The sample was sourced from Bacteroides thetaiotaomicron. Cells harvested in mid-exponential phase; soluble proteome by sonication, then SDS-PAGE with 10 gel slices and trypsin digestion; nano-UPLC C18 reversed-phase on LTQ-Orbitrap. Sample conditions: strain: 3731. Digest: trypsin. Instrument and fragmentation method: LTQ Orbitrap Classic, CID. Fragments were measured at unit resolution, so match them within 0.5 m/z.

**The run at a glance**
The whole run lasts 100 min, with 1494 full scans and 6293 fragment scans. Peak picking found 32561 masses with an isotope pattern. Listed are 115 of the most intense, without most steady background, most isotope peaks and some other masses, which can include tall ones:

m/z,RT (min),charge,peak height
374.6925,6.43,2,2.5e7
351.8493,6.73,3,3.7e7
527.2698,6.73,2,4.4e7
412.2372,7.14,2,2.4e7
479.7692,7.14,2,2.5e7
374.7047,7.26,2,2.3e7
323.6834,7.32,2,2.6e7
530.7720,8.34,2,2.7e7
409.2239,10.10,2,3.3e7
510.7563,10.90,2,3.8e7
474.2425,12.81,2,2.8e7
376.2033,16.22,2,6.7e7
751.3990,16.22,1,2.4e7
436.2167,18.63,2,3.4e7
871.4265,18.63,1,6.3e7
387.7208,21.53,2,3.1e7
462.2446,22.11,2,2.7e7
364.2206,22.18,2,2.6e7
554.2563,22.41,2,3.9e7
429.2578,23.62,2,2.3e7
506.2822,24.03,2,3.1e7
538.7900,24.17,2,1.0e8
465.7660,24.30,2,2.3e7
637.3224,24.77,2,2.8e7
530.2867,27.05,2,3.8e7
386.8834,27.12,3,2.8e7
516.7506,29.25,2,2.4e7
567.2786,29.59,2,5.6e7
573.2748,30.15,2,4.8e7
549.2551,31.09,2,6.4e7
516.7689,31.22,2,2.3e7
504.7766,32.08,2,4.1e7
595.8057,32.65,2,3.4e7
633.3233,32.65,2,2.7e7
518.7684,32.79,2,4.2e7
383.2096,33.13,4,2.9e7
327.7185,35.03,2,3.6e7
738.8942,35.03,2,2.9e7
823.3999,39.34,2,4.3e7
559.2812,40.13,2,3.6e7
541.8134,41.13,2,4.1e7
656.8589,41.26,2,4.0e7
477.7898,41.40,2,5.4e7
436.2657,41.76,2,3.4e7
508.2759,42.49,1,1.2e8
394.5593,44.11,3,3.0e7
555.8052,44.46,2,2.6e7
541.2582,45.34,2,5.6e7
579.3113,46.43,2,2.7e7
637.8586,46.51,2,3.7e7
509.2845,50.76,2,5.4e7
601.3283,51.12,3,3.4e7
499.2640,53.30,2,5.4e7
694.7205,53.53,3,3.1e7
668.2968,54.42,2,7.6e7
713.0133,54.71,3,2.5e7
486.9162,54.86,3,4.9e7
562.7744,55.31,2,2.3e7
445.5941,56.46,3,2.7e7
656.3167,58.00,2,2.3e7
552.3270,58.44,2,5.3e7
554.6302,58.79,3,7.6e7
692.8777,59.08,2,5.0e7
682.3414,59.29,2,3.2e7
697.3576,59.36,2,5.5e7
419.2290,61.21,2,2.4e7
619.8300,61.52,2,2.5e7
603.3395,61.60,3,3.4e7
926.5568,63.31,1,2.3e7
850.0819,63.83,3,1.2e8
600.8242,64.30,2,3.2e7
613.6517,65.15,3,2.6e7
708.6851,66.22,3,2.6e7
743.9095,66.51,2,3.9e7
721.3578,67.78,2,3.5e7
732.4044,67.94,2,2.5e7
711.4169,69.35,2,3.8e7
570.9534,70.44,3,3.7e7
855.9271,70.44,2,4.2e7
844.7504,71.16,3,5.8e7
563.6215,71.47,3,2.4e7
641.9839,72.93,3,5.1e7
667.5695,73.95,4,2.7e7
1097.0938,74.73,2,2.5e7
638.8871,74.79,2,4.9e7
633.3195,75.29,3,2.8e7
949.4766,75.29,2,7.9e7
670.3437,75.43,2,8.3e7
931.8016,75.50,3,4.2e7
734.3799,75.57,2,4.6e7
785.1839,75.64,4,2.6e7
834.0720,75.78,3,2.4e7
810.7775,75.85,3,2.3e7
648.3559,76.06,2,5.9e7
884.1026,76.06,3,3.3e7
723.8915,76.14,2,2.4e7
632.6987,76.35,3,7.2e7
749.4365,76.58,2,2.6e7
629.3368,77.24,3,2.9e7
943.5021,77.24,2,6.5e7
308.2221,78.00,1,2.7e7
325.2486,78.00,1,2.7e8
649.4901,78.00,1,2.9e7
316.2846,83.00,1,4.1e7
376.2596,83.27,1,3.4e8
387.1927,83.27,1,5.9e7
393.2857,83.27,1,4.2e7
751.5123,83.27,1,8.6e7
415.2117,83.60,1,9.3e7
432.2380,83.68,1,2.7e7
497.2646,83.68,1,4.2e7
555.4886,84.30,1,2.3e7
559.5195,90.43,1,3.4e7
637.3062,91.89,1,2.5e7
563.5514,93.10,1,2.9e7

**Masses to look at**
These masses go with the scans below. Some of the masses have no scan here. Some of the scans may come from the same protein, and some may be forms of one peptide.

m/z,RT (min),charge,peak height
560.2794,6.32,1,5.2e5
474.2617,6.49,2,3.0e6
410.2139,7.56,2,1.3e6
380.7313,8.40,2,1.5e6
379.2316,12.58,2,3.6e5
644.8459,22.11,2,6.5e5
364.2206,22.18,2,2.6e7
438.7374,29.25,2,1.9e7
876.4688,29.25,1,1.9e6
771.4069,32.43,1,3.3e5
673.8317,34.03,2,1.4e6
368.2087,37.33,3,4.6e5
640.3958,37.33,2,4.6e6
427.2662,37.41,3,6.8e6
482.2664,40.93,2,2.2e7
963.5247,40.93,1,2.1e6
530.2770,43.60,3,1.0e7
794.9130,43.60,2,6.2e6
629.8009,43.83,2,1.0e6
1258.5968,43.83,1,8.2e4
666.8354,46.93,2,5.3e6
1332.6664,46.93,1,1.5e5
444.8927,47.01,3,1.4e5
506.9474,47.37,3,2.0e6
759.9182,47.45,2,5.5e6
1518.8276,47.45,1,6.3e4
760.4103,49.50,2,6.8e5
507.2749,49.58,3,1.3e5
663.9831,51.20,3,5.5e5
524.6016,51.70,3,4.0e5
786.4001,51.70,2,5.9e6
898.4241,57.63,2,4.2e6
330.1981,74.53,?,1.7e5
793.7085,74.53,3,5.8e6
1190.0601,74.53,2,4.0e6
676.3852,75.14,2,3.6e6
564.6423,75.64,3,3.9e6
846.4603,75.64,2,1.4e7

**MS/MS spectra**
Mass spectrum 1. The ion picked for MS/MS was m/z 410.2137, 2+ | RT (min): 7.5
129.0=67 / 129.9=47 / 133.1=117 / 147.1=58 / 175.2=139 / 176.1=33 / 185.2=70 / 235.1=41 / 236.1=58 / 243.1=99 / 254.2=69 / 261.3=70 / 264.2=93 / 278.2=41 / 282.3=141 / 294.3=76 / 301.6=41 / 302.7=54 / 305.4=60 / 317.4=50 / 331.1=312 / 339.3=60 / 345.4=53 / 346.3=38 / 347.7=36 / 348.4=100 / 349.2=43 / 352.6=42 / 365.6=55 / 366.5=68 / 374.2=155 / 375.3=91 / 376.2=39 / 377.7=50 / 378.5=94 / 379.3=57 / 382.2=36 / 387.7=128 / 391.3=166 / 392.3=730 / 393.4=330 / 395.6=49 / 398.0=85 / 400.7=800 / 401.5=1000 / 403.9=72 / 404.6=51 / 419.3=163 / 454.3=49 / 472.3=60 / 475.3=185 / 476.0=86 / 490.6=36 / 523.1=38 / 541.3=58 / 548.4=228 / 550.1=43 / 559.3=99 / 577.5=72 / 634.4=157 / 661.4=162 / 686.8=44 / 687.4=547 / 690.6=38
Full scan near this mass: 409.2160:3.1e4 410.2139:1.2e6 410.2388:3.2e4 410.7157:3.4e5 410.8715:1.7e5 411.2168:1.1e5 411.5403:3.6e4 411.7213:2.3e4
Peptide: ASLEASKN, 0.99
Protein: Histone H1 (BatF92_09450, A0A679HBJ6)
Peaks accounted for: y(1) at 133.1 | b(3)-H2O at 254.2 | y(2) at 261.3 | y(3) at 348.4 | parent-H2O++ at 401.5 | y(4) at 419.3 | b(5)-H2O at 454.3 | b(5) at 472.3 | b(6)-H2O at 541.3 | y(5) at 548.4 | b(6) at 559.3 | y(6) at 661.4 | b(7) at 687.4

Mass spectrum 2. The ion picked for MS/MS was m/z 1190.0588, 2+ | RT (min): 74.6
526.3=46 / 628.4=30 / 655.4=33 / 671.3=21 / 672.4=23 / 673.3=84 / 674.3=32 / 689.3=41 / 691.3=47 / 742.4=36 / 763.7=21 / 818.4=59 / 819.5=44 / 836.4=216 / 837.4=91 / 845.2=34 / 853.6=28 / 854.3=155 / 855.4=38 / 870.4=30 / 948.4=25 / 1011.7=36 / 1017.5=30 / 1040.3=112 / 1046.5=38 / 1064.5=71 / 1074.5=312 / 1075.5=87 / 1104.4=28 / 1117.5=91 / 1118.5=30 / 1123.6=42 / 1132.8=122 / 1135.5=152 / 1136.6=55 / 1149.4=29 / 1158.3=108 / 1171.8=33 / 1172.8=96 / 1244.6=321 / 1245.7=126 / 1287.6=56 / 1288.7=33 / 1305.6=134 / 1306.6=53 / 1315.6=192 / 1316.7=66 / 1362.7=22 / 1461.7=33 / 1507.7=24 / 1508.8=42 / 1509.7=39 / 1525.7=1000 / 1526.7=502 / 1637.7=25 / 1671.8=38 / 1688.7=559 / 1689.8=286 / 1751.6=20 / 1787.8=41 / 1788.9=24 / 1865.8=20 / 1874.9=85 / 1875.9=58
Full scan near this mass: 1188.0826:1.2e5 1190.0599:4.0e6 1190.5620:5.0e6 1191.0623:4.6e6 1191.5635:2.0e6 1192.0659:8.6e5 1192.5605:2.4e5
Peptide: DGQGFSVYPLAGIGM(ox)QNNFYGK, 0.99
Protein: Outer membrane beta-barrel protein (DW011_20755, A0A173UHZ4)
Peaks accounted for: y(5) at 628.4 | b(7)-H2O at 673.3 | b(7) at 691.3 | y(6) at 742.4 | b(8)-H2O at 836.4 | b(8) at 854.3 | b(8) M+1 at 855.4 | y(7) at 870.4 | y(18)++ at 1011.7 | y(8) at 1017.5 | y(19)++ at 1040.3 | b(10)-H2O at 1046.5 | b(10) at 1064.5 | y(9) at 1074.5 | y(9) M+1 at 1075.5 | b(11)-H2O at 1117.5 | y(21)++ at 1132.8 | b(11) at 1135.5 | b(11) M+1 at 1136.6 | y(11) at 1244.6 | y(11) M+1 at 1245.7 | b(13)-H2O at 1287.6 | b(13) at 1305.6 | b(13) M+1 at 1306.6 | y(12) at 1315.6 | y(12) M+1 at 1316.7 | b(14) at 1362.7 | y(14)-H2O at 1507.7 | y(14)-NH3 at 1508.8 | b(15) at 1509.7 | y(14) at 1525.7 | y(14) M+1 at 1526.7 | b(16) at 1637.7 | y(15)-NH3 at 1671.8 | y(15) at 1688.7 | y(15) M+1 at 1689.8 | y(16) at 1787.8 | y(16) M+1 at 1788.9 | b(18) at 1865.8 | y(17) at 1874.9 | y(17) M+1 at 1875.9

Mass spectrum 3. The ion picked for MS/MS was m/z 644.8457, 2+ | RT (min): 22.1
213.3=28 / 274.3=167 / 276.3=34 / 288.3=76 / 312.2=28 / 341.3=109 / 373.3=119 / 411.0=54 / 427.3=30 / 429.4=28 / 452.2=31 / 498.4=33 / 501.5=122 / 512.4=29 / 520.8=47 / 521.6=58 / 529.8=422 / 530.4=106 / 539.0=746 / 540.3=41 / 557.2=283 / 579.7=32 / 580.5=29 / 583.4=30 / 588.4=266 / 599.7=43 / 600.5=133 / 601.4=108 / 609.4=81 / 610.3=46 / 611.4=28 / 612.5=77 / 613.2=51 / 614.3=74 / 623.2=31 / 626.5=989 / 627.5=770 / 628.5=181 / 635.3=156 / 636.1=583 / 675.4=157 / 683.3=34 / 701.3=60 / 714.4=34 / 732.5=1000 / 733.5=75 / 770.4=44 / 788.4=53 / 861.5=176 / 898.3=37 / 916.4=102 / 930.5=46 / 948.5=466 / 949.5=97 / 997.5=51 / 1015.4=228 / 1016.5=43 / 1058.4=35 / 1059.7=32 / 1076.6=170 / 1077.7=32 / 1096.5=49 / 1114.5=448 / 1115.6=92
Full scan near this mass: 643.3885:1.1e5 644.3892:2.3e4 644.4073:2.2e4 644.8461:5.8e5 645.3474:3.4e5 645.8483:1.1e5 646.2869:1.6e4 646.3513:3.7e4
Peptide: LVQSEGSSQVVR, 0.99
Protein: Lipocalin-like domain-containing protein (DW011_15975, A0A139JSF7)
Peaks accounted for: b(2) at 213.3 | y(2) at 274.3 | b(3) at 341.3 | y(3) at 373.3 | y(4) at 501.5 | y(10)-H2O++ at 529.8 | y(10)++ at 539.0 | b(5)-NH3 at 540.3 | b(5) at 557.2 | y(5) at 588.4 | b(6) at 614.3 | parent-H2O++ at 636.1 | y(6) at 675.4 | b(7)-H2O at 683.3 | b(7) at 701.3 | y(7)-H2O at 714.4 | y(7) at 732.5 | y(7) M+1 at 733.5 | b(8)-H2O at 770.4 | b(8) at 788.4 | y(8) at 861.5 | b(9) at 916.4 | y(9)-H2O at 930.5 | y(9) at 948.5 | y(9) M+1 at 949.5 | b(10)-H2O at 997.5 | b(10) at 1015.4 | b(10) M+1 at 1016.5 | y(10) at 1076.6 | y(10) M+1 at 1077.7 | b(11) at 1114.5 | b(11) M+1 at 1115.6

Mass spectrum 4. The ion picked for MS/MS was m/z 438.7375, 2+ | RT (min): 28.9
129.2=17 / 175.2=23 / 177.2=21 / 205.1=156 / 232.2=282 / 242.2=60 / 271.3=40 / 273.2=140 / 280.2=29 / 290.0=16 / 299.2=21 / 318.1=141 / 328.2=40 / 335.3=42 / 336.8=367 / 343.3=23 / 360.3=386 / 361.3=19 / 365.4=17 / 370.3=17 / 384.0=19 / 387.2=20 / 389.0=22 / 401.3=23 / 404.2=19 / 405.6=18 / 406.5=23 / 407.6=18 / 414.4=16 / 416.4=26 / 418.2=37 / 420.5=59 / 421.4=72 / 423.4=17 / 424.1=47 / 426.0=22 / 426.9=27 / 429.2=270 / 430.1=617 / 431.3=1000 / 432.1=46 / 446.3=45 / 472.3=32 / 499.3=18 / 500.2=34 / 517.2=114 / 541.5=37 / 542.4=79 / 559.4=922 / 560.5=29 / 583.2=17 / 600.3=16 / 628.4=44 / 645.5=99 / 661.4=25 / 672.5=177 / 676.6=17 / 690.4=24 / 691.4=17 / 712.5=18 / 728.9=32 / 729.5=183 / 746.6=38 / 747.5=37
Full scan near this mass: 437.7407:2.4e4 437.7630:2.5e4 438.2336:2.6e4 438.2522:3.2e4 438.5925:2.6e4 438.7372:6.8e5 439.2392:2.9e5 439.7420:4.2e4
Peptide: FGLQAQGR, 0.99
Protein: Outer membrane beta-barrel protein (DW011_20755, A0A173UHZ4)
Peaks accounted for: y(1) at 175.2 | a(2) at 177.2 | b(2) at 205.1 | y(2) at 232.2 | b(3) at 318.1 | y(6)++ at 336.8 | y(3)-NH3 at 343.3 | y(3) at 360.3 | y(3) M+1 at 361.3 | b(4)-NH3 at 429.2 | parent-H2O++ at 430.1 | y(4) at 431.3 | b(4) at 446.3 | b(5)-NH3 at 500.2 | b(5) at 517.2 | y(5)-NH3 at 542.4 | y(5) at 559.4 | y(5) M+1 at 560.5 | b(6)-NH3 at 628.4 | b(6) at 645.5 | y(6) at 672.5 | y(7) at 729.5

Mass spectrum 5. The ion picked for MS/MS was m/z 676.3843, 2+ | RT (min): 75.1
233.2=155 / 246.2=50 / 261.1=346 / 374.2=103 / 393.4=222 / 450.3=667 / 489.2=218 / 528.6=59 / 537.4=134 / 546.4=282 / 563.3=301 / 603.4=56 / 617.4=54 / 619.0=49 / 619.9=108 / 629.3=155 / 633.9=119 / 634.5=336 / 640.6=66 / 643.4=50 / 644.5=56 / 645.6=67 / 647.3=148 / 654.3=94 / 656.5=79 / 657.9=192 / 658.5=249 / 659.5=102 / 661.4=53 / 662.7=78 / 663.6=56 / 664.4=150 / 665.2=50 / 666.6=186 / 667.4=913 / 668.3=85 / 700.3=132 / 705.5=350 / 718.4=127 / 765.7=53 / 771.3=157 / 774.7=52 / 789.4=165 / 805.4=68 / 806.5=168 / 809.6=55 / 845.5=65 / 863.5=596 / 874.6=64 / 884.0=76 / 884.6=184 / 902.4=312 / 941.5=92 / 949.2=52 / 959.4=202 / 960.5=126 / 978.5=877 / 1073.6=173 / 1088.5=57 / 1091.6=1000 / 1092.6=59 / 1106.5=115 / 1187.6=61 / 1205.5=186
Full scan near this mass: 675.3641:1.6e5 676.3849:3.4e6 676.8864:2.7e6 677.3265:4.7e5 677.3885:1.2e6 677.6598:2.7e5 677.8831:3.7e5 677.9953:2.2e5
Peptide: LFLDGTAAIGFVK, 0.99
Protein: Outer membrane beta-barrel protein (BatF92_23920, A0A173VGV4)
Peaks accounted for: a(2) at 233.2 | y(2) at 246.2 | b(2) at 261.1 | b(3) at 374.2 | y(3) at 393.4 | y(4) at 450.3 | b(4) at 489.2 | y(11)-H2O++ at 537.4 | y(5) at 563.3 | y(6)-NH3 at 617.4 | y(12)++ at 619.9 | b(6)-H2O at 629.3 | y(6) at 634.5 | b(6) at 647.3 | parent-H2O++ at 667.4 | b(7)-H2O at 700.3 | y(7) at 705.5 | b(7) at 718.4 | b(8)-H2O at 771.3 | b(8) at 789.4 | y(8) at 806.5 | y(9)-H2O at 845.5 | y(9) at 863.5 | b(9)-H2O at 884.6 | b(9) at 902.4 | b(10)-H2O at 941.5 | b(10) at 959.4 | b(10) M+1 at 960.5 | y(10) at 978.5 | y(11)-H2O at 1073.6 | b(11)-H2O at 1088.5 | y(11) at 1091.6 | y(11) M+1 at 1092.6 | b(11) at 1106.5 | b(12)-H2O at 1187.6 | b(12) at 1205.5

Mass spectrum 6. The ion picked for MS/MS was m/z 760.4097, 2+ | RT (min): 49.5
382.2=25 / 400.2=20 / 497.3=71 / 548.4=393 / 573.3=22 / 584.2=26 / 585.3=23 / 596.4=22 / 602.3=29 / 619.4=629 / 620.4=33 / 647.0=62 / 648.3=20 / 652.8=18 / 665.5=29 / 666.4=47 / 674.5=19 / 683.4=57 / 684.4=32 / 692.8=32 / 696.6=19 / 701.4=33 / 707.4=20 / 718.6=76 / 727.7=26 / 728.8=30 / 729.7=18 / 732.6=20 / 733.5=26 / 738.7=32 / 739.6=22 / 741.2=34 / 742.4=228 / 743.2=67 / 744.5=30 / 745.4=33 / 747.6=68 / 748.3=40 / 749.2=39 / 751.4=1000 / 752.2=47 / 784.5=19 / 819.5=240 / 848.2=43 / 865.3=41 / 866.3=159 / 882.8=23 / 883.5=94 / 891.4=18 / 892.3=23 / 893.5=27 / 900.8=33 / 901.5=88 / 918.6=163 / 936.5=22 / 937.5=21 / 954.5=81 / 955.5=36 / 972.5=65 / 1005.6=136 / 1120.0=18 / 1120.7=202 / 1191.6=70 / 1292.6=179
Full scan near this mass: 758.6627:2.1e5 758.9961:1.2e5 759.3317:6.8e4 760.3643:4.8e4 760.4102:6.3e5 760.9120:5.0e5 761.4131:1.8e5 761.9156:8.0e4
Peptide: QVTAN(deam)SVTVAPYIR, 0.99
Protein: Outer membrane beta-barrel protein (BatF92_23920, A0A173VGV4)
Peaks accounted for: b(4)-H2O at 382.2 | b(4) at 400.2 | b(5)-H2O at 497.3 | y(4) at 548.4 | b(6)-H2O at 584.2 | y(11)++ at 596.4 | b(6) at 602.3 | y(5) at 619.4 | y(5) M+1 at 620.4 | y(12)++ at 647.0 | b(7)-H2O at 683.4 | y(6) at 718.6 | parent-H2O++ at 751.4 | y(7) at 819.5 | b(9)-H2O at 883.5 | b(9) at 901.5 | y(8) at 918.6 | b(10)-H2O at 954.5 | b(10) at 972.5 | y(9) at 1005.6 | y(10) at 1120.7 | y(11) at 1191.6 | y(12) at 1292.6

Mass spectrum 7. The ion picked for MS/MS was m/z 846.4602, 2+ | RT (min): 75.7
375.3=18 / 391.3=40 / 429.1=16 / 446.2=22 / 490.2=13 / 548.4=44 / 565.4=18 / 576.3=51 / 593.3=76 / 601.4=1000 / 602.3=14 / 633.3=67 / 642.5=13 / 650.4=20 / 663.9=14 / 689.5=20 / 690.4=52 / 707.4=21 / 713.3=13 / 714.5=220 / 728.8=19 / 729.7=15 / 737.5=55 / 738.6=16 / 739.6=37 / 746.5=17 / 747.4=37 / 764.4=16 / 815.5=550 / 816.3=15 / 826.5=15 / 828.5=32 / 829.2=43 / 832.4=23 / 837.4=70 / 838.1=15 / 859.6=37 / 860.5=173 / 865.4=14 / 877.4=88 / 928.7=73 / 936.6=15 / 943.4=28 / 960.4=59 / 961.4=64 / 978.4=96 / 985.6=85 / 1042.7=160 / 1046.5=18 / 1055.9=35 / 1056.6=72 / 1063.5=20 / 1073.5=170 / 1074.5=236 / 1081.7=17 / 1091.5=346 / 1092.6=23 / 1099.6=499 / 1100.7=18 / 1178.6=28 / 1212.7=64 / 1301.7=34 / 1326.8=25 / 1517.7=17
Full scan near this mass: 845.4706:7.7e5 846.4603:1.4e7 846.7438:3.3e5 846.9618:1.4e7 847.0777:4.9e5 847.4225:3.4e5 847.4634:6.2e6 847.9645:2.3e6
Peptide: FAFNLGGGITLPLSER, 0.95
Protein: Outer membrane beta-barrel protein (DW011_20755, A0A173UHZ4)
Peaks accounted for: y(3) at 391.3 | b(5)-NH3 at 576.3 | b(5) at 593.3 | y(5) at 601.4 | y(5) M+1 at 602.3 | b(6)-NH3 at 633.3 | b(6) at 650.4 | b(7)-H2O at 689.5 | b(7)-NH3 at 690.4 | b(7) at 707.4 | y(6) at 714.5 | y(14)++ at 737.5 | b(8)-NH3 at 747.4 | b(8) at 764.4 | y(7) at 815.5 | b(9)-H2O at 859.6 | b(9)-NH3 at 860.5 | b(9) at 877.4 | y(8) at 928.7 | b(10)-H2O at 960.4 | b(10)-NH3 at 961.4 | b(10) at 978.4 | y(9) at 985.6 | y(10) at 1042.7 | a(11) at 1063.5 | b(11)-H2O at 1073.5 | b(11)-NH3 at 1074.5 | b(11) at 1091.5 | b(11) M+1 at 1092.6 | y(11) at 1099.6 | y(11) M+1 at 1100.7 | y(12) at 1212.7 | b(13) at 1301.7 | y(13) at 1326.8

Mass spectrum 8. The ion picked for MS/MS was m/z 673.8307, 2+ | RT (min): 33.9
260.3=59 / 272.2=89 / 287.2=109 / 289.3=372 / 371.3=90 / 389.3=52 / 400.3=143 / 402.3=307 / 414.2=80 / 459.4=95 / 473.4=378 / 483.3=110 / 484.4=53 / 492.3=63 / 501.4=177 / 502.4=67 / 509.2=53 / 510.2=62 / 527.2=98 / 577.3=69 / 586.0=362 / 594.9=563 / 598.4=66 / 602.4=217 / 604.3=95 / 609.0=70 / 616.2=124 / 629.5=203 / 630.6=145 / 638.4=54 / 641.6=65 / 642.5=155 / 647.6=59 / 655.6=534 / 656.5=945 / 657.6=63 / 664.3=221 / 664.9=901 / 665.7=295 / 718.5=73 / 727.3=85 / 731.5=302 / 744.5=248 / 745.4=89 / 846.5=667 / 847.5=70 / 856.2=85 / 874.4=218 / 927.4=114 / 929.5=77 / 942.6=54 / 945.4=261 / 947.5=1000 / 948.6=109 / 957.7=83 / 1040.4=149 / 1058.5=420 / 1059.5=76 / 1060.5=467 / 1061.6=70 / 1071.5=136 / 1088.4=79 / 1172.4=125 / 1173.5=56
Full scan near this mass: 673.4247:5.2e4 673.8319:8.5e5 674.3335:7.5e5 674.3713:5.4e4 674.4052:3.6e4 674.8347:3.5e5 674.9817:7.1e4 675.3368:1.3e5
Peptide: SAQLTDEEALNR, 0.99
Protein: Regulatory protein RecX (recX, A0AB38U879)
Peaks accounted for: y(2)-NH3 at 272.2 | b(3) at 287.2 | y(2) at 289.3 | b(4) at 400.3 | y(3) at 402.3 | y(4) at 473.4 | b(5)-H2O at 483.3 | b(5) at 501.4 | b(5) M+1 at 502.4 | y(10)++ at 594.9 | b(6)-H2O at 598.4 | y(5) at 602.4 | b(6) at 616.2 | parent-H2O++ at 664.9 | b(7)-H2O at 727.3 | y(6) at 731.5 | y(7) at 846.5 | y(7) M+1 at 847.5 | b(8) at 874.4 | b(9)-H2O at 927.4 | y(8)-H2O at 929.5 | b(9) at 945.4 | y(8) at 947.5 | y(8) M+1 at 948.6 | b(10) at 1058.5 | b(10) M+1 at 1059.5 | y(9) at 1060.5 | y(9) M+1 at 1061.6

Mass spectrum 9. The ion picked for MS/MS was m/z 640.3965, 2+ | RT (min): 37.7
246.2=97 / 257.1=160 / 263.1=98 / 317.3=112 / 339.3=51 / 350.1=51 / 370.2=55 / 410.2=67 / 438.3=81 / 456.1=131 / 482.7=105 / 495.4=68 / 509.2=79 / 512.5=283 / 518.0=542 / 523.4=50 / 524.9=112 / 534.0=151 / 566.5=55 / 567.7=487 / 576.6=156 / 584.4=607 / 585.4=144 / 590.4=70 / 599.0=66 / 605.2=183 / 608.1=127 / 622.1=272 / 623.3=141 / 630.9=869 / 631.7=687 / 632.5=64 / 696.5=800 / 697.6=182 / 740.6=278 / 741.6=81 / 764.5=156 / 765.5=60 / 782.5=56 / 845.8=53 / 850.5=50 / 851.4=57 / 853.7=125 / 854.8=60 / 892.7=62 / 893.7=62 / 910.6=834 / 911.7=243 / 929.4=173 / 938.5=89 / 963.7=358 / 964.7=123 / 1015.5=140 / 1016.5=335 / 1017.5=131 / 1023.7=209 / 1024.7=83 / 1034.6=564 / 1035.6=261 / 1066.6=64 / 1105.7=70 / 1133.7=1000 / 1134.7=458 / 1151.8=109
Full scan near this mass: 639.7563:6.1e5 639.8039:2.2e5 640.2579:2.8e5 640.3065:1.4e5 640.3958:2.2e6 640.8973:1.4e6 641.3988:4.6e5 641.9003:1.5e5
Peptide: AGQIGLRPGIAVK, 0.99
Protein: Outer membrane beta-barrel protein (BatF92_23920, A0A173VGV4)
Peaks accounted for: y(2) at 246.2 | b(3) at 257.1 | y(3) at 317.3 | b(4) at 370.2 | b(5)-NH3 at 410.2 | y(9)++ at 456.1 | y(10)++ at 512.5 | b(11)++ at 518.0 | b(6)-NH3 at 523.4 | y(6)-H2O at 566.5 | y(11)++ at 576.6 | y(6) at 584.4 | y(6) M+1 at 585.4 | y(12)++ at 605.2 | b(7) at 696.5 | b(7) M+1 at 697.6 | y(7) at 740.6 | y(7) M+1 at 741.6 | b(9) at 850.5 | y(8) at 853.7 | y(8) M+1 at 854.8 | y(9)-H2O at 892.7 | y(9)-NH3 at 893.7 | y(9) at 910.6 | y(9) M+1 at 911.7 | b(10) at 963.7 | b(10) M+1 at 964.7 | y(10) at 1023.7 | y(10) M+1 at 1024.7 | b(11) at 1034.6 | b(11) M+1 at 1035.6 | a(12) at 1105.7 | b(12) at 1133.7 | b(12) M+1 at 1134.7 | y(11) at 1151.8

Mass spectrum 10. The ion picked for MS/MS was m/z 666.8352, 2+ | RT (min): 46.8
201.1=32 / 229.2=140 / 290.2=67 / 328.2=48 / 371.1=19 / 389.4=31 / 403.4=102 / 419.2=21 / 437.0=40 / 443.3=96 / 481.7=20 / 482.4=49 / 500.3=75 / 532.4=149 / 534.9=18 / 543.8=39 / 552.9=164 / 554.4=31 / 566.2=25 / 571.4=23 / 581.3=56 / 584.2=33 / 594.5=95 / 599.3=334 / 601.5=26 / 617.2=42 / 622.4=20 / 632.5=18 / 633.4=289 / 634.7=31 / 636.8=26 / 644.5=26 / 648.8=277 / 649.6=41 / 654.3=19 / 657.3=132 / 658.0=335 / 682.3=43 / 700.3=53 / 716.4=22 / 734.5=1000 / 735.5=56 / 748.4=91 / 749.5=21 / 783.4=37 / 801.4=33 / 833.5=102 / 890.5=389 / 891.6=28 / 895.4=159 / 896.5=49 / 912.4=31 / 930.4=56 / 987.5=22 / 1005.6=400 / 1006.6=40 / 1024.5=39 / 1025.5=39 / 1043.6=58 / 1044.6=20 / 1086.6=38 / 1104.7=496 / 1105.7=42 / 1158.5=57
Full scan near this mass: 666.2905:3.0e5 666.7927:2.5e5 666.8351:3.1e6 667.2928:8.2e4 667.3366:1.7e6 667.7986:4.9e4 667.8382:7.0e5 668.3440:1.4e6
Peptide: VEVDGVTTELDR, 0.99
Protein: Outer membrane beta-barrel protein (DW011_20755, A0A173UHZ4)
Peaks accounted for: b(2) at 229.2 | y(2) at 290.2 | b(3) at 328.2 | y(3) at 403.4 | b(4) at 443.3 | b(5)-H2O at 482.4 | b(5) at 500.3 | y(4) at 532.4 | y(10)++ at 552.9 | a(6) at 571.4 | b(6)-H2O at 581.3 | b(6) at 599.3 | y(5) at 633.4 | parent-H2O++ at 658.0 | b(7)-H2O at 682.3 | b(7) at 700.3 | y(6)-H2O at 716.4 | y(6) at 734.5 | y(6) M+1 at 735.5 | b(8)-H2O at 783.4 | b(8) at 801.4 | y(7) at 833.5 | y(8) at 890.5 | y(8) M+1 at 891.6 | b(9) at 930.4 | y(9)-H2O at 987.5 | y(9) at 1005.6 | y(9) M+1 at 1006.6 | b(10) at 1043.6 | b(10) M+1 at 1044.6 | y(10)-H2O at 1086.6 | y(10) at 1104.7 | y(10) M+1 at 1105.7 | b(11) at 1158.5

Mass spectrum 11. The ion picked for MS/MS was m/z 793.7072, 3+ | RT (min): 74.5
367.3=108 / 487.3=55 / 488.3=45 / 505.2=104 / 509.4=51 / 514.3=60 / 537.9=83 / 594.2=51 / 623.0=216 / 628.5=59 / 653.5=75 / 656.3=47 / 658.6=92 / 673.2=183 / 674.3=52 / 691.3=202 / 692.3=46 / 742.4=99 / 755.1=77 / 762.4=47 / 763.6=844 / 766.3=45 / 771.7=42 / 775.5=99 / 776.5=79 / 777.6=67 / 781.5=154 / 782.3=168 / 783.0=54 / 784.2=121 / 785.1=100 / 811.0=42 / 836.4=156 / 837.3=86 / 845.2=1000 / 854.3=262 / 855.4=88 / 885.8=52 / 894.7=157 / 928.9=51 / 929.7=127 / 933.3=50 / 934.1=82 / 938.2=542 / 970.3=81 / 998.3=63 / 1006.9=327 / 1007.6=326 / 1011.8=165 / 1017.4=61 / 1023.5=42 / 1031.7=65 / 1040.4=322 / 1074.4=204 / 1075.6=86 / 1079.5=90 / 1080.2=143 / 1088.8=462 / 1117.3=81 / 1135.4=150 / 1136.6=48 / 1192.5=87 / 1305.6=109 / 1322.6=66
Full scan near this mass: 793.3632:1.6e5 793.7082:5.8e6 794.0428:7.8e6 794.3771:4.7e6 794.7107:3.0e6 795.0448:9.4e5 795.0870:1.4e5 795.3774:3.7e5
Same neutral mass as scan 2, in a different charge state and at about the same time. Shared peaks include scan 2's b(8), b(11), b(13), y(6), y(8), y(9), y(18)++ and y(19)++.
Peptide: DGQGFSVYPLAGIGM(ox)QNNFYGK, 0.99
Protein: Outer membrane beta-barrel protein (DW011_20755, A0A173UHZ4)
Peaks accounted for: y(3) at 367.3 | b(5)-H2O at 487.3 | b(5) at 505.2 | y(8)++ at 509.4 | y(4) at 514.3 | y(9)++ at 537.9 | y(10)++ at 594.2 | y(11)++ at 623.0 | b(13)++ at 653.5 | y(12)++ at 658.6 | b(7) at 691.3 | b(7) M+1 at 692.3 | y(6) at 742.4 | y(14)++ at 763.6 | b(8)-H2O at 836.4 | y(15)++ at 845.2 | b(8) at 854.3 | b(8) M+1 at 855.4 | y(16)++ at 894.7 | y(17)++ at 938.2 | b(19)++ at 1006.9 | y(18)++ at 1011.8 | y(8) at 1017.4 | y(19)++ at 1040.4 | y(9) at 1074.4 | y(9) M+1 at 1075.6 | b(20)-H2O++ at 1079.5 | b(20)++ at 1088.8 | b(11) at 1135.4 | b(11) M+1 at 1136.6 | b(12) at 1192.5 | b(13) at 1305.6

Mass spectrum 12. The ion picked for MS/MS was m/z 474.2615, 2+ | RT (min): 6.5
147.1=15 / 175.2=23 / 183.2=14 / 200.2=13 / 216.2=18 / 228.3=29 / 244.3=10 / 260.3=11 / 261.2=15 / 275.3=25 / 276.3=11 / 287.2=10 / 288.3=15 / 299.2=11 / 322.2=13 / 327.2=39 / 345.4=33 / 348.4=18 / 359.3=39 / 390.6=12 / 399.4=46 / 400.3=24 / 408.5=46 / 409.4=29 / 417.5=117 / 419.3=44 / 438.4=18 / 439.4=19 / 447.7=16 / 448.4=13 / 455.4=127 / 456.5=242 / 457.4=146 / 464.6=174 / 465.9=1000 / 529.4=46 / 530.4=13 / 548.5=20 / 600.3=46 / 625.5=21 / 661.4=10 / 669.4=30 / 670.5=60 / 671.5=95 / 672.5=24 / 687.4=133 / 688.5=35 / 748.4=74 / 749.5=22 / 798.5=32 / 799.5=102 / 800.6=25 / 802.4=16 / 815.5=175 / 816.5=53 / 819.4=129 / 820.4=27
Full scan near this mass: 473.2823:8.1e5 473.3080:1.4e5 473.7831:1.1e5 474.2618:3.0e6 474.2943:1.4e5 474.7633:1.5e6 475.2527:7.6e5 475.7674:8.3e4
Against scan 1, this peptide measures about 128.10 Da heavier. Recurring here: scan 1's y(4). Moved by the same mass: scan 1's b(5) to 600.3 (b(6) here), b(6) to 687.4 (b(7) here), b(7) to 815.5 (b(8) here).
Peptide: KASLEASKN, 0.99
Protein: Histone H1 (BatF92_09450, A0A679HBJ6)
Peaks accounted for: b(4) at 400.3 | y(4) at 419.3 | b(5) at 529.4 | b(6) at 600.3 | b(7)-H2O at 669.4 | b(7)-NH3 at 670.5 | b(7) at 687.4 | b(7) M+1 at 688.5 | y(7) at 748.4 | y(7) M+1 at 749.5 | b(8)-NH3 at 798.5 | b(8) at 815.5 | b(8) M+1 at 816.5 | y(8) at 819.4 | y(8) M+1 at 820.4

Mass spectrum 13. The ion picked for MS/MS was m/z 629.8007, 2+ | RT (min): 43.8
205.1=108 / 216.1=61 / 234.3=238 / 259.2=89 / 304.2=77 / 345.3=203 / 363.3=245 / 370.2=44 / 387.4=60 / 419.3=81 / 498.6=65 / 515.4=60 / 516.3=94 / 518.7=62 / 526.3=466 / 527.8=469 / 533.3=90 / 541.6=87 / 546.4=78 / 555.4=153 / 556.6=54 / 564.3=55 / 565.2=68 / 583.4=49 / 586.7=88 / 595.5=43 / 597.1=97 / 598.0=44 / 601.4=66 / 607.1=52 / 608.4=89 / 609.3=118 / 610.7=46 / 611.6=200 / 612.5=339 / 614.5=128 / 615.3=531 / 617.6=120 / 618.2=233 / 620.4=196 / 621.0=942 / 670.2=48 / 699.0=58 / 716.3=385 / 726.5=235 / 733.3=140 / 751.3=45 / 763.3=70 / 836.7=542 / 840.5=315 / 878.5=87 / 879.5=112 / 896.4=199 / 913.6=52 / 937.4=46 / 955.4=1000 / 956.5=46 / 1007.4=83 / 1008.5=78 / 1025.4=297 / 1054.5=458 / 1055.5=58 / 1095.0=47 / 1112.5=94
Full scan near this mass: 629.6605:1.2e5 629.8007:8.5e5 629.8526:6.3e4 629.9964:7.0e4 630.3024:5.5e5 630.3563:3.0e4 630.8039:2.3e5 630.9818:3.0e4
Peptide: GFVDNVTYESK, 0.99
Protein: Lipid-binding hydrolase (KHY35_06315, A0A943HNS1)
Peaks accounted for: b(2) at 205.1 | y(2)-H2O at 216.1 | y(2) at 234.3 | b(3) at 304.2 | y(3)-H2O at 345.3 | y(3) at 363.3 | b(4) at 419.3 | b(5)-NH3 at 516.3 | y(9)-H2O++ at 518.7 | y(4) at 526.3 | y(9)++ at 527.8 | b(5) at 533.3 | y(10)++ at 601.4 | y(5)-H2O at 609.3 | b(6)-NH3 at 615.3 | parent-H2O++ at 621.0 | y(6) at 726.5 | b(7) at 733.3 | y(7) at 840.5 | b(8)-NH3 at 879.5 | b(8) at 896.4 | y(8)-H2O at 937.4 | y(8) at 955.4 | y(8) M+1 at 956.5 | b(9)-H2O at 1007.4 | b(9) at 1025.4 | y(9) at 1054.5 | y(9) M+1 at 1055.5 | b(10) at 1112.5

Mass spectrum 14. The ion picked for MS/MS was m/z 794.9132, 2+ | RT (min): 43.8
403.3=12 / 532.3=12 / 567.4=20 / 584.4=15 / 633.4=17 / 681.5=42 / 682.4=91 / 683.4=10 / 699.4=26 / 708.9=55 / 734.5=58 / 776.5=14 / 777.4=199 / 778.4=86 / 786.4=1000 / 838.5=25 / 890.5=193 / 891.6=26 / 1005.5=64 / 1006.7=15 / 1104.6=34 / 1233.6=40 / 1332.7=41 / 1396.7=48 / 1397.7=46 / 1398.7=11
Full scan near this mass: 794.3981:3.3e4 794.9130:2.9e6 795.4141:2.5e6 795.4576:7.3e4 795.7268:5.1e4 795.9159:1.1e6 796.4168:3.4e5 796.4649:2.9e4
Relative to scan 10, this peptide measures about 256.16 Da heavier. The peaks in common include that scan's y(3), y(4), y(5), y(6), y(8), y(9) and y(10). Shifted by that mass: that scan's b(3) to 584.4 (b(5) here), b(4) to 699.4 (b(6) here).
Peptide: QKVEVDGVTTELDR, 0.99
Protein: Outer membrane beta-barrel protein (DW011_20755, A0A173UHZ4)
Peaks accounted for: y(3) at 403.3 | y(4) at 532.3 | b(5)-NH3 at 567.4 | b(5) at 584.4 | y(5) at 633.4 | b(6)-H2O at 681.5 | b(6)-NH3 at 682.4 | b(6)-NH3 M+1 at 683.4 | b(6) at 699.4 | y(6) at 734.5 | parent-H2O++ at 786.4 | b(8)-NH3 at 838.5 | y(8) at 890.5 | y(8) M+1 at 891.6 | y(9) at 1005.5 | y(9) M+1 at 1006.7 | y(10) at 1104.6 | y(11) at 1233.6 | y(12) at 1332.7 | b(13)-H2O at 1396.7

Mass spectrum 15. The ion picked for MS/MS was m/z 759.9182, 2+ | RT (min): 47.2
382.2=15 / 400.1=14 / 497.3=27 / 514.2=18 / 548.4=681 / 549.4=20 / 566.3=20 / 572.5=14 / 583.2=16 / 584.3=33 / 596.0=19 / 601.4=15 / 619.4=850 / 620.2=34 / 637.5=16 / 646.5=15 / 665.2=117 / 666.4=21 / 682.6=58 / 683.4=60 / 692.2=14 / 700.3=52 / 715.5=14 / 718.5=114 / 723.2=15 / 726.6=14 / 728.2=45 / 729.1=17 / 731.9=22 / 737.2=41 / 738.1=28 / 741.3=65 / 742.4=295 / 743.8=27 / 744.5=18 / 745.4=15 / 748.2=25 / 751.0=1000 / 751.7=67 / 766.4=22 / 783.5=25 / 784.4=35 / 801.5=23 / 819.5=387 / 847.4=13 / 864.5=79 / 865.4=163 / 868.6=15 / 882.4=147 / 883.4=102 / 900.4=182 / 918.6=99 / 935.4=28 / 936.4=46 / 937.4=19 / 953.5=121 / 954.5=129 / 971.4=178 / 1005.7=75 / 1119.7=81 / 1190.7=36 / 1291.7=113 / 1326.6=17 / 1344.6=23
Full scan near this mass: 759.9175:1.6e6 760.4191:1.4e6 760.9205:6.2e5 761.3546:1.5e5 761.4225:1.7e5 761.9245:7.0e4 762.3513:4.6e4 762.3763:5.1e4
Relative to scan 6, the neutral mass is about 0.98 Da lighter. The peaks in common include scan 6's y(4), y(5), y(6), y(7), y(8) and y(9).
Peptide: QVTANSVTVAPYIR, 0.99
Protein: Outer membrane beta-barrel protein (BatF92_23920, A0A173VGV4)
Peaks accounted for: b(5)-NH3 at 497.3 | y(4) at 548.4 | y(4) M+1 at 549.4 | b(6)-NH3 at 584.3 | y(5) at 619.4 | y(5) M+1 at 620.2 | b(7)-H2O at 682.6 | b(7)-NH3 at 683.4 | b(7) at 700.3 | y(6) at 718.5 | parent-H2O++ at 751.0 | b(8)-H2O at 783.5 | b(8)-NH3 at 784.4 | y(7) at 819.5 | b(9)-H2O at 882.4 | b(9)-H2O M+1 at 883.4 | b(9) at 900.4 | y(8) at 918.6 | b(10)-H2O at 953.5 | b(10)-NH3 at 954.5 | b(10) at 971.4 | y(9) at 1005.7 | y(10) at 1119.7 | y(11) at 1190.7 | y(12) at 1291.7 | b(13) at 1344.6

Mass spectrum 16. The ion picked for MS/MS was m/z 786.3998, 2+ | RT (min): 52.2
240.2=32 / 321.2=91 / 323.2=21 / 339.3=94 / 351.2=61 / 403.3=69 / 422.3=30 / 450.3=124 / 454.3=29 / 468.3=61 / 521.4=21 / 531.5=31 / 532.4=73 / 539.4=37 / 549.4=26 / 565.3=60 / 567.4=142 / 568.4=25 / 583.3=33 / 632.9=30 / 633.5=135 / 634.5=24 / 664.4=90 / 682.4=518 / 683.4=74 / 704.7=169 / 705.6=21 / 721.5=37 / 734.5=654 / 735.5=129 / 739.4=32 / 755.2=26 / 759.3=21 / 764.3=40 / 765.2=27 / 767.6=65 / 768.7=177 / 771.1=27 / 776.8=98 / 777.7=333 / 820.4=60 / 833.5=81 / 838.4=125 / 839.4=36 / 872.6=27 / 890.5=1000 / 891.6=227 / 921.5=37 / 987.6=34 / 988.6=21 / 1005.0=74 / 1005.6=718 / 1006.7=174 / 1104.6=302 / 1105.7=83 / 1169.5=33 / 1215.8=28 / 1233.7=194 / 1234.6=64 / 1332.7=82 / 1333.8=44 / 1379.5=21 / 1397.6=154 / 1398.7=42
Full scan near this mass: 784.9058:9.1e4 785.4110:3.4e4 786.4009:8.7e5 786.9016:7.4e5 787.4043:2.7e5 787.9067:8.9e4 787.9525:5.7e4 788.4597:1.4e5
Against scan 14, the neutral mass is about 17.03 Da lighter. Recurring here: that scan's y(4), y(5), y(6), y(8), y(9), y(10), y(11) and y(12). Shifted by that mass: that scan's b(5) to 567.4, b(6) to 682.4.
Peptide: (pyro)-QKVEVDGVTTELDR, 0.99
Protein: Outer membrane beta-barrel protein (DW011_20755, A0A173UHZ4)
Peaks accounted for: b(2) at 240.2 | b(3)-H2O at 321.2 | b(3) at 339.3 | y(3) at 403.3 | b(4)-H2O at 450.3 | b(4) at 468.3 | y(4) at 532.4 | a(5) at 539.4 | b(5)-H2O at 549.4 | b(5) at 567.4 | b(5) M+1 at 568.4 | y(5) at 633.5 | y(5) M+1 at 634.5 | b(6)-H2O at 664.4 | b(6) at 682.4 | b(6) M+1 at 683.4 | b(7)-H2O at 721.5 | y(6) at 734.5 | y(6) M+1 at 735.5 | b(7) at 739.4 | parent-H2O++ at 777.7 | b(8)-H2O at 820.4 | y(7) at 833.5 | b(8) at 838.4 | b(8) M+1 at 839.4 | y(8)-H2O at 872.6 | y(8) at 890.5 | y(8) M+1 at 891.6 | b(9)-H2O at 921.5 | y(9)-H2O at 987.6 | y(9) at 1005.6 | y(9) M+1 at 1006.7 | y(10) at 1104.6 | y(10) M+1 at 1105.7 | b(11) at 1169.5 | y(11)-H2O at 1215.8 | y(11) at 1233.7 | y(11) M+1 at 1234.6 | y(12) at 1332.7 | y(12) M+1 at 1333.8 | b(13) at 1397.6 | b(13) M+1 at 1398.7

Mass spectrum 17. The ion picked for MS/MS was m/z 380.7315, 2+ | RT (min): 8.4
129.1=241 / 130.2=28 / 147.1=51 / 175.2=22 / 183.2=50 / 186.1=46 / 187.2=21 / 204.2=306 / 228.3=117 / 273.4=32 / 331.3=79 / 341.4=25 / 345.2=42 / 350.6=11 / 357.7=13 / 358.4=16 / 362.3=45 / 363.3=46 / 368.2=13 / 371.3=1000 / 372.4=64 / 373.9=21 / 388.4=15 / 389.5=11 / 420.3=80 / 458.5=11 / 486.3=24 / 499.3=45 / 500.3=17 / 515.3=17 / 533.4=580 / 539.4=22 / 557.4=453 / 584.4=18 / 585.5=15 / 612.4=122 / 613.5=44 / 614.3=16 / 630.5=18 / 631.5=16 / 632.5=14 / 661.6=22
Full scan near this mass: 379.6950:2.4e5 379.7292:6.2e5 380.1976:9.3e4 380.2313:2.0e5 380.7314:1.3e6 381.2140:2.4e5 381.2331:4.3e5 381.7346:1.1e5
Peptide: VKITDGK, 0.80
Protein: Lipid-binding hydrolase (KHY35_06315, A0A943HNS1), if the peptide is right
Peaks accounted for: y(1)-H2O at 129.1 | y(1) at 147.1 | y(2)-H2O at 186.1 | y(2) at 204.2 | b(2) at 228.3 | y(6)++ at 331.3 | b(3) at 341.4 | parent-H2O++ at 371.3 | y(4) at 420.3 | y(5) at 533.4 | b(5)-H2O at 539.4 | b(5) at 557.4

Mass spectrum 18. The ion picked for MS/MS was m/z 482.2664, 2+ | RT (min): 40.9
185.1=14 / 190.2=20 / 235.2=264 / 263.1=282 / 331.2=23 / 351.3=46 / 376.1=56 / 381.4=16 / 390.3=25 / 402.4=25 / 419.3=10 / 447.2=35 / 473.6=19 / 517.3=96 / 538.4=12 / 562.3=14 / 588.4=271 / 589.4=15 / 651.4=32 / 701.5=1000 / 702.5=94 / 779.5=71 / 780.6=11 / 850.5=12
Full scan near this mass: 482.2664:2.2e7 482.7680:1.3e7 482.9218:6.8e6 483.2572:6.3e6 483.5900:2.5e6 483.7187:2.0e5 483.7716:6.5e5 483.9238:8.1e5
Peptide: YVIADNLR, 0.99
Protein: Outer membrane beta-barrel protein (DW011_20755, A0A173UHZ4)
Peaks accounted for: a(2) at 235.2 | b(2) at 263.1 | y(6)++ at 351.3 | b(3) at 376.1 | y(3) at 402.4 | b(4) at 447.2 | y(4) at 517.3 | b(5) at 562.3 | y(5) at 588.4 | y(5) M+1 at 589.4 | y(6) at 701.5 | y(6) M+1 at 702.5

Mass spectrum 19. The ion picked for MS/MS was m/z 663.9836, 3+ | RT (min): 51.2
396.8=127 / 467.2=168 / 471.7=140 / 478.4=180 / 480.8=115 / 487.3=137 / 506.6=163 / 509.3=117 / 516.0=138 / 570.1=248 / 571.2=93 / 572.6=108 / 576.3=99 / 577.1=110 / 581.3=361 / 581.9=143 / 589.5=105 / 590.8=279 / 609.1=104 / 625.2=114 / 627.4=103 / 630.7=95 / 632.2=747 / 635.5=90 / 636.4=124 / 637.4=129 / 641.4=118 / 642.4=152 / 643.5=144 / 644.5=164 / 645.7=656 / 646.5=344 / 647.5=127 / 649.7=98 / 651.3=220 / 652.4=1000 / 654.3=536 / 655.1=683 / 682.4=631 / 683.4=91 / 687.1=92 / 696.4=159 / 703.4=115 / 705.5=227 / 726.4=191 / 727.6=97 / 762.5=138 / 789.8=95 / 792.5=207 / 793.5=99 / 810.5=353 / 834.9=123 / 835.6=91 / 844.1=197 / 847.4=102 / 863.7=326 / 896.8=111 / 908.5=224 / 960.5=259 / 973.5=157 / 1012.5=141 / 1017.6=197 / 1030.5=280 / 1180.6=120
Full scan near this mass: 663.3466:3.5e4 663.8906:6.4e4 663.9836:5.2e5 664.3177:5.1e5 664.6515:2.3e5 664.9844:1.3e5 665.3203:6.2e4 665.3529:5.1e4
Peptide: KGEGSLMGSLGYQTNYER, 0.99
Protein: Outer membrane beta-barrel protein (DW011_20755, A0A173UHZ4)
Peaks accounted for: y(3) at 467.2 | b(10)++ at 480.8 | y(7)++ at 487.3 | b(11)++ at 509.3 | y(9)++ at 572.6 | y(4) at 581.3 | b(12)++ at 590.8 | y(11)++ at 644.5 | b(13)++ at 655.1 | y(5) at 682.4 | y(5) M+1 at 683.4 | b(7) at 703.4 | b(14)++ at 705.5 | b(15)++ at 762.5 | y(6)-H2O at 792.5 | y(6)-H2O M+1 at 793.5 | y(6) at 810.5 | b(16)++ at 844.1 | b(9) at 847.4 | b(17)++ at 908.5 | b(10) at 960.5 | y(7) at 973.5 | y(8)-H2O at 1012.5 | b(11) at 1017.6 | y(8) at 1030.5 | b(12) at 1180.6

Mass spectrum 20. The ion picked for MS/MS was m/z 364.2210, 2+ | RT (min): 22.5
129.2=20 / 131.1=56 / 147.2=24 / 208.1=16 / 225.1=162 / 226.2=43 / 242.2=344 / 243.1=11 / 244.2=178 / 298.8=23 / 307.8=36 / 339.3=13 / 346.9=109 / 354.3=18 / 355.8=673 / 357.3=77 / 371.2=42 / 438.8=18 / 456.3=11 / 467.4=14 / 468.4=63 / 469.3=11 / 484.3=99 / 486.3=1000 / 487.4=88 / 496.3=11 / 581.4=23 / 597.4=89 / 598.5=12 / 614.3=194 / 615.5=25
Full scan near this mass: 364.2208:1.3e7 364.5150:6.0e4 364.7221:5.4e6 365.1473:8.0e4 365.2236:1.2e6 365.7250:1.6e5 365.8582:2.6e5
Peptide: IADALPK, 0.65
Protein: Uncharacterized protein (DW780_09380, A0A174ICE9), if the peptide is right
Peaks accounted for: y(1)-H2O at 129.2 | y(1) at 147.2 | y(2) at 244.2 | y(6)-H2O++ at 298.8 | y(6)++ at 307.8 | y(3) at 357.3 | b(4) at 371.2 | b(5) at 484.3 | b(6) at 581.4 | y(6)-NH3 at 597.4 | y(6)-NH3 M+1 at 598.5 | y(6) at 614.3 | y(6) M+1 at 615.5

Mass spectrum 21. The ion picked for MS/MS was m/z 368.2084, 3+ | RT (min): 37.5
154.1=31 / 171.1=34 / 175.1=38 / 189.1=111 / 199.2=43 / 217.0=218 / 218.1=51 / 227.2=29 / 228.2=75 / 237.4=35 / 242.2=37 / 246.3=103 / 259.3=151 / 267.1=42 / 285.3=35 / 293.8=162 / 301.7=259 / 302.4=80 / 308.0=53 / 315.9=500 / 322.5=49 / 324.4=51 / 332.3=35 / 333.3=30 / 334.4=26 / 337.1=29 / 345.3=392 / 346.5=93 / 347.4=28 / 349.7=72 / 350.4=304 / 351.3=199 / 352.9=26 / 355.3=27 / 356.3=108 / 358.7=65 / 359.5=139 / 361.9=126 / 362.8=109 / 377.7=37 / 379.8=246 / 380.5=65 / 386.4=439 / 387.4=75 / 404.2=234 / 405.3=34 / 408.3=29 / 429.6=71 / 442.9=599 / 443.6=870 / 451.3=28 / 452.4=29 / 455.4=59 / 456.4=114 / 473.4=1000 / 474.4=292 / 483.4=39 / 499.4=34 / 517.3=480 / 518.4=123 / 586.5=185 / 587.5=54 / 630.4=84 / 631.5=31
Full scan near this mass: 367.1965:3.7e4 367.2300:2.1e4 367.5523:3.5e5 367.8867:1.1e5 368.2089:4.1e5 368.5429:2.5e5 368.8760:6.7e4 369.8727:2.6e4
Peptide: HEHILQVAR, 0.99
Protein: Ferredoxin domain-containing protein (ERS852557_01618, A0A174QVV3)
Peaks accounted for: y(1) at 175.1 | y(2) at 246.3 | b(4)++ at 259.3 | b(2) at 267.1 | y(5)++ at 293.8 | b(5)++ at 315.9 | y(3) at 345.3 | y(6)++ at 350.4 | b(6)++ at 379.8 | b(3) at 404.2 | b(3) M+1 at 405.3 | y(4) at 473.4 | y(4) M+1 at 474.4 | y(8)++ at 483.4 | b(4) at 517.3 | b(4) M+1 at 518.4 | y(5) at 586.5 | y(5) M+1 at 587.5 | b(5) at 630.4 | b(5) M+1 at 631.5

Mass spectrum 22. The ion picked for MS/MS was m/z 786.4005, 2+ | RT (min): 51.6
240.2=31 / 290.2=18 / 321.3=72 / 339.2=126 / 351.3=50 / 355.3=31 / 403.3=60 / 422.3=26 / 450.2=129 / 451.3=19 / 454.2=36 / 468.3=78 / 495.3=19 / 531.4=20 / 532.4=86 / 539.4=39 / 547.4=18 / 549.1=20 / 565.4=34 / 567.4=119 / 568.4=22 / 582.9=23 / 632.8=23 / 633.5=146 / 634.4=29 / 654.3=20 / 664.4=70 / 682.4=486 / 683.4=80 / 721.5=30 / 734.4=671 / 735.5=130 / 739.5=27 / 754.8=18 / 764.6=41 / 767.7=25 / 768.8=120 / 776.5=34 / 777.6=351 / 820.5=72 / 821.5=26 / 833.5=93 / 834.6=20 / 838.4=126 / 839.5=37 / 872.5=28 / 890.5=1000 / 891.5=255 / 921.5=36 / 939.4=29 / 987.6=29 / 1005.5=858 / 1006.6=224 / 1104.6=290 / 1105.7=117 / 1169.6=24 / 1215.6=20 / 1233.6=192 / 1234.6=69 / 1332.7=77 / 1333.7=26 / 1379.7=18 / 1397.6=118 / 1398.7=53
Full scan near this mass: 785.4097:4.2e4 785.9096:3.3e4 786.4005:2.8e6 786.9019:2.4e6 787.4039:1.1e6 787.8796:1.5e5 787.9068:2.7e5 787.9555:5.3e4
The same precursor as scan 16. Shared peaks include scan 16's y(5), y(6), y(7), y(8), y(9), y(10), y(11) and y(12).
Peptide: (pyro)-QKVEVDGVTTELDR, 0.99
Protein: Outer membrane beta-barrel protein (DW011_20755, A0A173UHZ4)
Peaks accounted for: b(2) at 240.2 | y(2) at 290.2 | b(3)-H2O at 321.3 | b(3) at 339.2 | y(3) at 403.3 | b(4)-H2O at 450.2 | b(4) at 468.3 | y(4) at 532.4 | a(5) at 539.4 | b(5) at 567.4 | b(5) M+1 at 568.4 | y(5) at 633.5 | y(5) M+1 at 634.4 | a(6) at 654.3 | b(6)-H2O at 664.4 | b(6) at 682.4 | b(6) M+1 at 683.4 | b(7)-H2O at 721.5 | y(6) at 734.4 | y(6) M+1 at 735.5 | b(7) at 739.5 | parent-H2O++ at 777.6 | b(8)-H2O at 820.5 | y(7) at 833.5 | y(7) M+1 at 834.6 | b(8) at 838.4 | b(8) M+1 at 839.5 | y(8)-H2O at 872.5 | y(8) at 890.5 | y(8) M+1 at 891.5 | b(9)-H2O at 921.5 | b(9) at 939.4 | y(9)-H2O at 987.6 | y(9) at 1005.5 | y(9) M+1 at 1006.6 | y(10) at 1104.6 | y(10) M+1 at 1105.7 | b(11) at 1169.6 | y(11)-H2O at 1215.6 | y(11) at 1233.6 | y(11) M+1 at 1234.6 | y(12) at 1332.7 | y(12) M+1 at 1333.7 | b(13)-H2O at 1379.7 | b(13) at 1397.6 | b(13) M+1 at 1398.7

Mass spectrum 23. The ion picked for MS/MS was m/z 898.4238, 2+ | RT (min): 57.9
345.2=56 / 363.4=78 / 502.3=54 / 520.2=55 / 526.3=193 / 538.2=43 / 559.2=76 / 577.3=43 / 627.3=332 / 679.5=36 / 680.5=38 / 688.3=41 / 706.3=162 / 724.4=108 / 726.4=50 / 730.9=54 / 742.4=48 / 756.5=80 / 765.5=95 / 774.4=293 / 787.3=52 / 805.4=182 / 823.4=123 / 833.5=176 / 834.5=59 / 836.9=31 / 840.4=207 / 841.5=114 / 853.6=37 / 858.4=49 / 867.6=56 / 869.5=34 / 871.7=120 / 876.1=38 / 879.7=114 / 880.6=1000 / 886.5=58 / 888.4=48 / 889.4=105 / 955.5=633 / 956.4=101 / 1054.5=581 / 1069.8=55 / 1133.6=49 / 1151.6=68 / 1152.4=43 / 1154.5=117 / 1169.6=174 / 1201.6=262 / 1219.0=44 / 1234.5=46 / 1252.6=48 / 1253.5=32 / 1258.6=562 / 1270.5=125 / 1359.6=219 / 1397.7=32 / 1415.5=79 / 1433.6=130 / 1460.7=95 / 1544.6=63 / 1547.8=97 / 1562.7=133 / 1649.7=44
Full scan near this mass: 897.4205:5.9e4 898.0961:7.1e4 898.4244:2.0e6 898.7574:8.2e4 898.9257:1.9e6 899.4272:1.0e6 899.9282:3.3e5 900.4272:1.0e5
Against scan 13, the neutral mass is about 537.25 Da heavier. The peaks in common include scan 13's y(3), y(4), y(6), y(7), y(8) and y(9). Shifted by that mass: that scan's b(2) to 742.4 (b(7) here), b(7) to 1270.5 (b(12) here), b(8) to 1433.6 (b(13) here), b(9) to 1562.7 (b(14) here), b(10) to 1649.7 (b(15) here).
Peptide: TFSTTGFVDNVTYESK, 0.99
Protein: Lipid-binding hydrolase (KHY35_06315, A0A943HNS1)
Peaks accounted for: y(3)-H2O at 345.2 | y(3) at 363.4 | b(5)-H2O at 520.2 | y(4) at 526.3 | b(5) at 538.2 | b(6)-H2O at 577.3 | y(5) at 627.3 | y(12)++ at 680.5 | b(7)-H2O at 724.4 | y(6) at 726.4 | y(13)++ at 730.9 | b(7) at 742.4 | y(14)-H2O++ at 765.5 | y(14)++ at 774.4 | b(8)-H2O or y(7)-NH3 at 823.4 | y(7) at 840.4 | parent-H2O++ at 889.4 | y(8) at 955.5 | y(9) at 1054.5 | b(11)-H2O at 1151.6 | b(11)-H2O M+1 at 1152.4 | b(11) at 1169.6 | y(10) at 1201.6 | b(12)-H2O at 1252.6 | b(12)-H2O M+1 at 1253.5 | y(11) at 1258.6 | b(12) at 1270.5 | y(12) at 1359.6 | b(13) at 1433.6 | y(13) at 1460.7 | b(14)-H2O at 1544.6 | y(14) at 1547.8 | b(14) at 1562.7 | b(15) at 1649.7

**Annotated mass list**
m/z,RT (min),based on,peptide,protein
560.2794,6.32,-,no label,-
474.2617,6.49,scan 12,KASLEASKN,Histone H1 (A0A679HBJ6)
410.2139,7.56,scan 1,ASLEASKN,Histone H1 (A0A679HBJ6)
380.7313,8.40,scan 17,VKITDGK (uncertain),"Lipid-binding hydrolase (A0A943HNS1), if the peptide is right"
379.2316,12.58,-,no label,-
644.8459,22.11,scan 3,LVQSEGSSQVVR,Lipocalin-like domain-containing protein (A0A139JSF7)
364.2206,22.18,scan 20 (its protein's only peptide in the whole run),IADALPK (uncertain),"Uncharacterized protein (A0A174ICE9), if the peptide is right (rests on one peptide)"
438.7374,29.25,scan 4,FGLQAQGR,Outer membrane beta-barrel protein (A0A173UHZ4)
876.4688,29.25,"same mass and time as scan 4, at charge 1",FGLQAQGR,Outer membrane beta-barrel protein (A0A173UHZ4)
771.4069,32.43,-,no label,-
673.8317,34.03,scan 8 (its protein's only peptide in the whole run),SAQLTDEEALNR,recX (rests on one peptide)
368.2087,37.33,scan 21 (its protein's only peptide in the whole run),HEHILQVAR,Ferredoxin domain-containing protein (A0A174QVV3) (rests on one peptide)
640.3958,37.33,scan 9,AGQIGLRPGIAVK,Outer membrane beta-barrel protein (A0A173VGV4)
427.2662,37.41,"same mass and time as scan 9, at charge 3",AGQIGLRPGIAVK,Outer membrane beta-barrel protein (A0A173VGV4)
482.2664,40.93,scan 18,YVIADNLR,Outer membrane beta-barrel protein (A0A173UHZ4)
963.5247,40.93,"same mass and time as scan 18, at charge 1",YVIADNLR,Outer membrane beta-barrel protein (A0A173UHZ4)
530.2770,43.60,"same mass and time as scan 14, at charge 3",QKVEVDGVTTELDR,Outer membrane beta-barrel protein (A0A173UHZ4)
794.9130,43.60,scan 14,QKVEVDGVTTELDR,Outer membrane beta-barrel protein (A0A173UHZ4)
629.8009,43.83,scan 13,GFVDNVTYESK,Lipid-binding hydrolase (A0A943HNS1)
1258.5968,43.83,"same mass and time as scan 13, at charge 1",GFVDNVTYESK,Lipid-binding hydrolase (A0A943HNS1)
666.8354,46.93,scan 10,VEVDGVTTELDR,Outer membrane beta-barrel protein (A0A173UHZ4)
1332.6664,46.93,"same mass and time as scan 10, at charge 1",VEVDGVTTELDR,Outer membrane beta-barrel protein (A0A173UHZ4)
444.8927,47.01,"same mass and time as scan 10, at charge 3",VEVDGVTTELDR,Outer membrane beta-barrel protein (A0A173UHZ4)
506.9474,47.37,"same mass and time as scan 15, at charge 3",QVTANSVTVAPYIR,Outer membrane beta-barrel protein (A0A173VGV4)
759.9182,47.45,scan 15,QVTANSVTVAPYIR,Outer membrane beta-barrel protein (A0A173VGV4)
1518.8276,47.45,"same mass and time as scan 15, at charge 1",QVTANSVTVAPYIR,Outer membrane beta-barrel protein (A0A173VGV4)
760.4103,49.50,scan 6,QVTAN(deam)SVTVAPYIR,Outer membrane beta-barrel protein (A0A173VGV4)
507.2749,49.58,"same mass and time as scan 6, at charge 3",QVTAN(deam)SVTVAPYIR,Outer membrane beta-barrel protein (A0A173VGV4)
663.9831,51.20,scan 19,KGEGSLMGSLGYQTNYER,Outer membrane beta-barrel protein (A0A173UHZ4)
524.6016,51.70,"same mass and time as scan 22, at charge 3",(pyro)-QKVEVDGVTTELDR,Outer membrane beta-barrel protein (A0A173UHZ4)
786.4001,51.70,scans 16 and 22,(pyro)-QKVEVDGVTTELDR,Outer membrane beta-barrel protein (A0A173UHZ4)
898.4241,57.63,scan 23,TFSTTGFVDNVTYESK,Lipid-binding hydrolase (A0A943HNS1)
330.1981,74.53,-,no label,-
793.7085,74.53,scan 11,DGQGFSVYPLAGIGM(ox)QNNFYGK,Outer membrane beta-barrel protein (A0A173UHZ4)
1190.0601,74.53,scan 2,DGQGFSVYPLAGIGM(ox)QNNFYGK,Outer membrane beta-barrel protein (A0A173UHZ4)
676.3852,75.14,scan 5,LFLDGTAAIGFVK,Outer membrane beta-barrel protein (A0A173VGV4)
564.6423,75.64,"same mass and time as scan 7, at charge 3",FAFNLGGGITLPLSER,Outer membrane beta-barrel protein (A0A173UHZ4)
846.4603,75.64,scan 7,FAFNLGGGITLPLSER,Outer membrane beta-barrel protein (A0A173UHZ4)

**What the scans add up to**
- Scans 1 and 12: 2 peptides of Histone H1 (BatF92_09450, A0A679HBJ6). These scans cover residues 62-70 of its 70 residues.
- Scans 2, 4, 7, 10, 11, 14, 16, 18, 19 and 22: 7 peptides of Outer membrane beta-barrel protein (DW011_20755, A0A173UHZ4). These scans cover residues 23-56, 88-123 and 129-144 of its 171 residues.
- Scans 5, 6, 9 and 15: 3 peptides of Outer membrane beta-barrel protein (BatF92_23920, A0A173VGV4). These scans cover residues 70-83, 94-106 and 115-127 of its 171 residues.
- Scans 13 and 23: 2 peptides of Lipid-binding hydrolase (KHY35_06315, A0A943HNS1). These scans cover residues 97-112 of its 166 residues. Scan 17 may belong here too.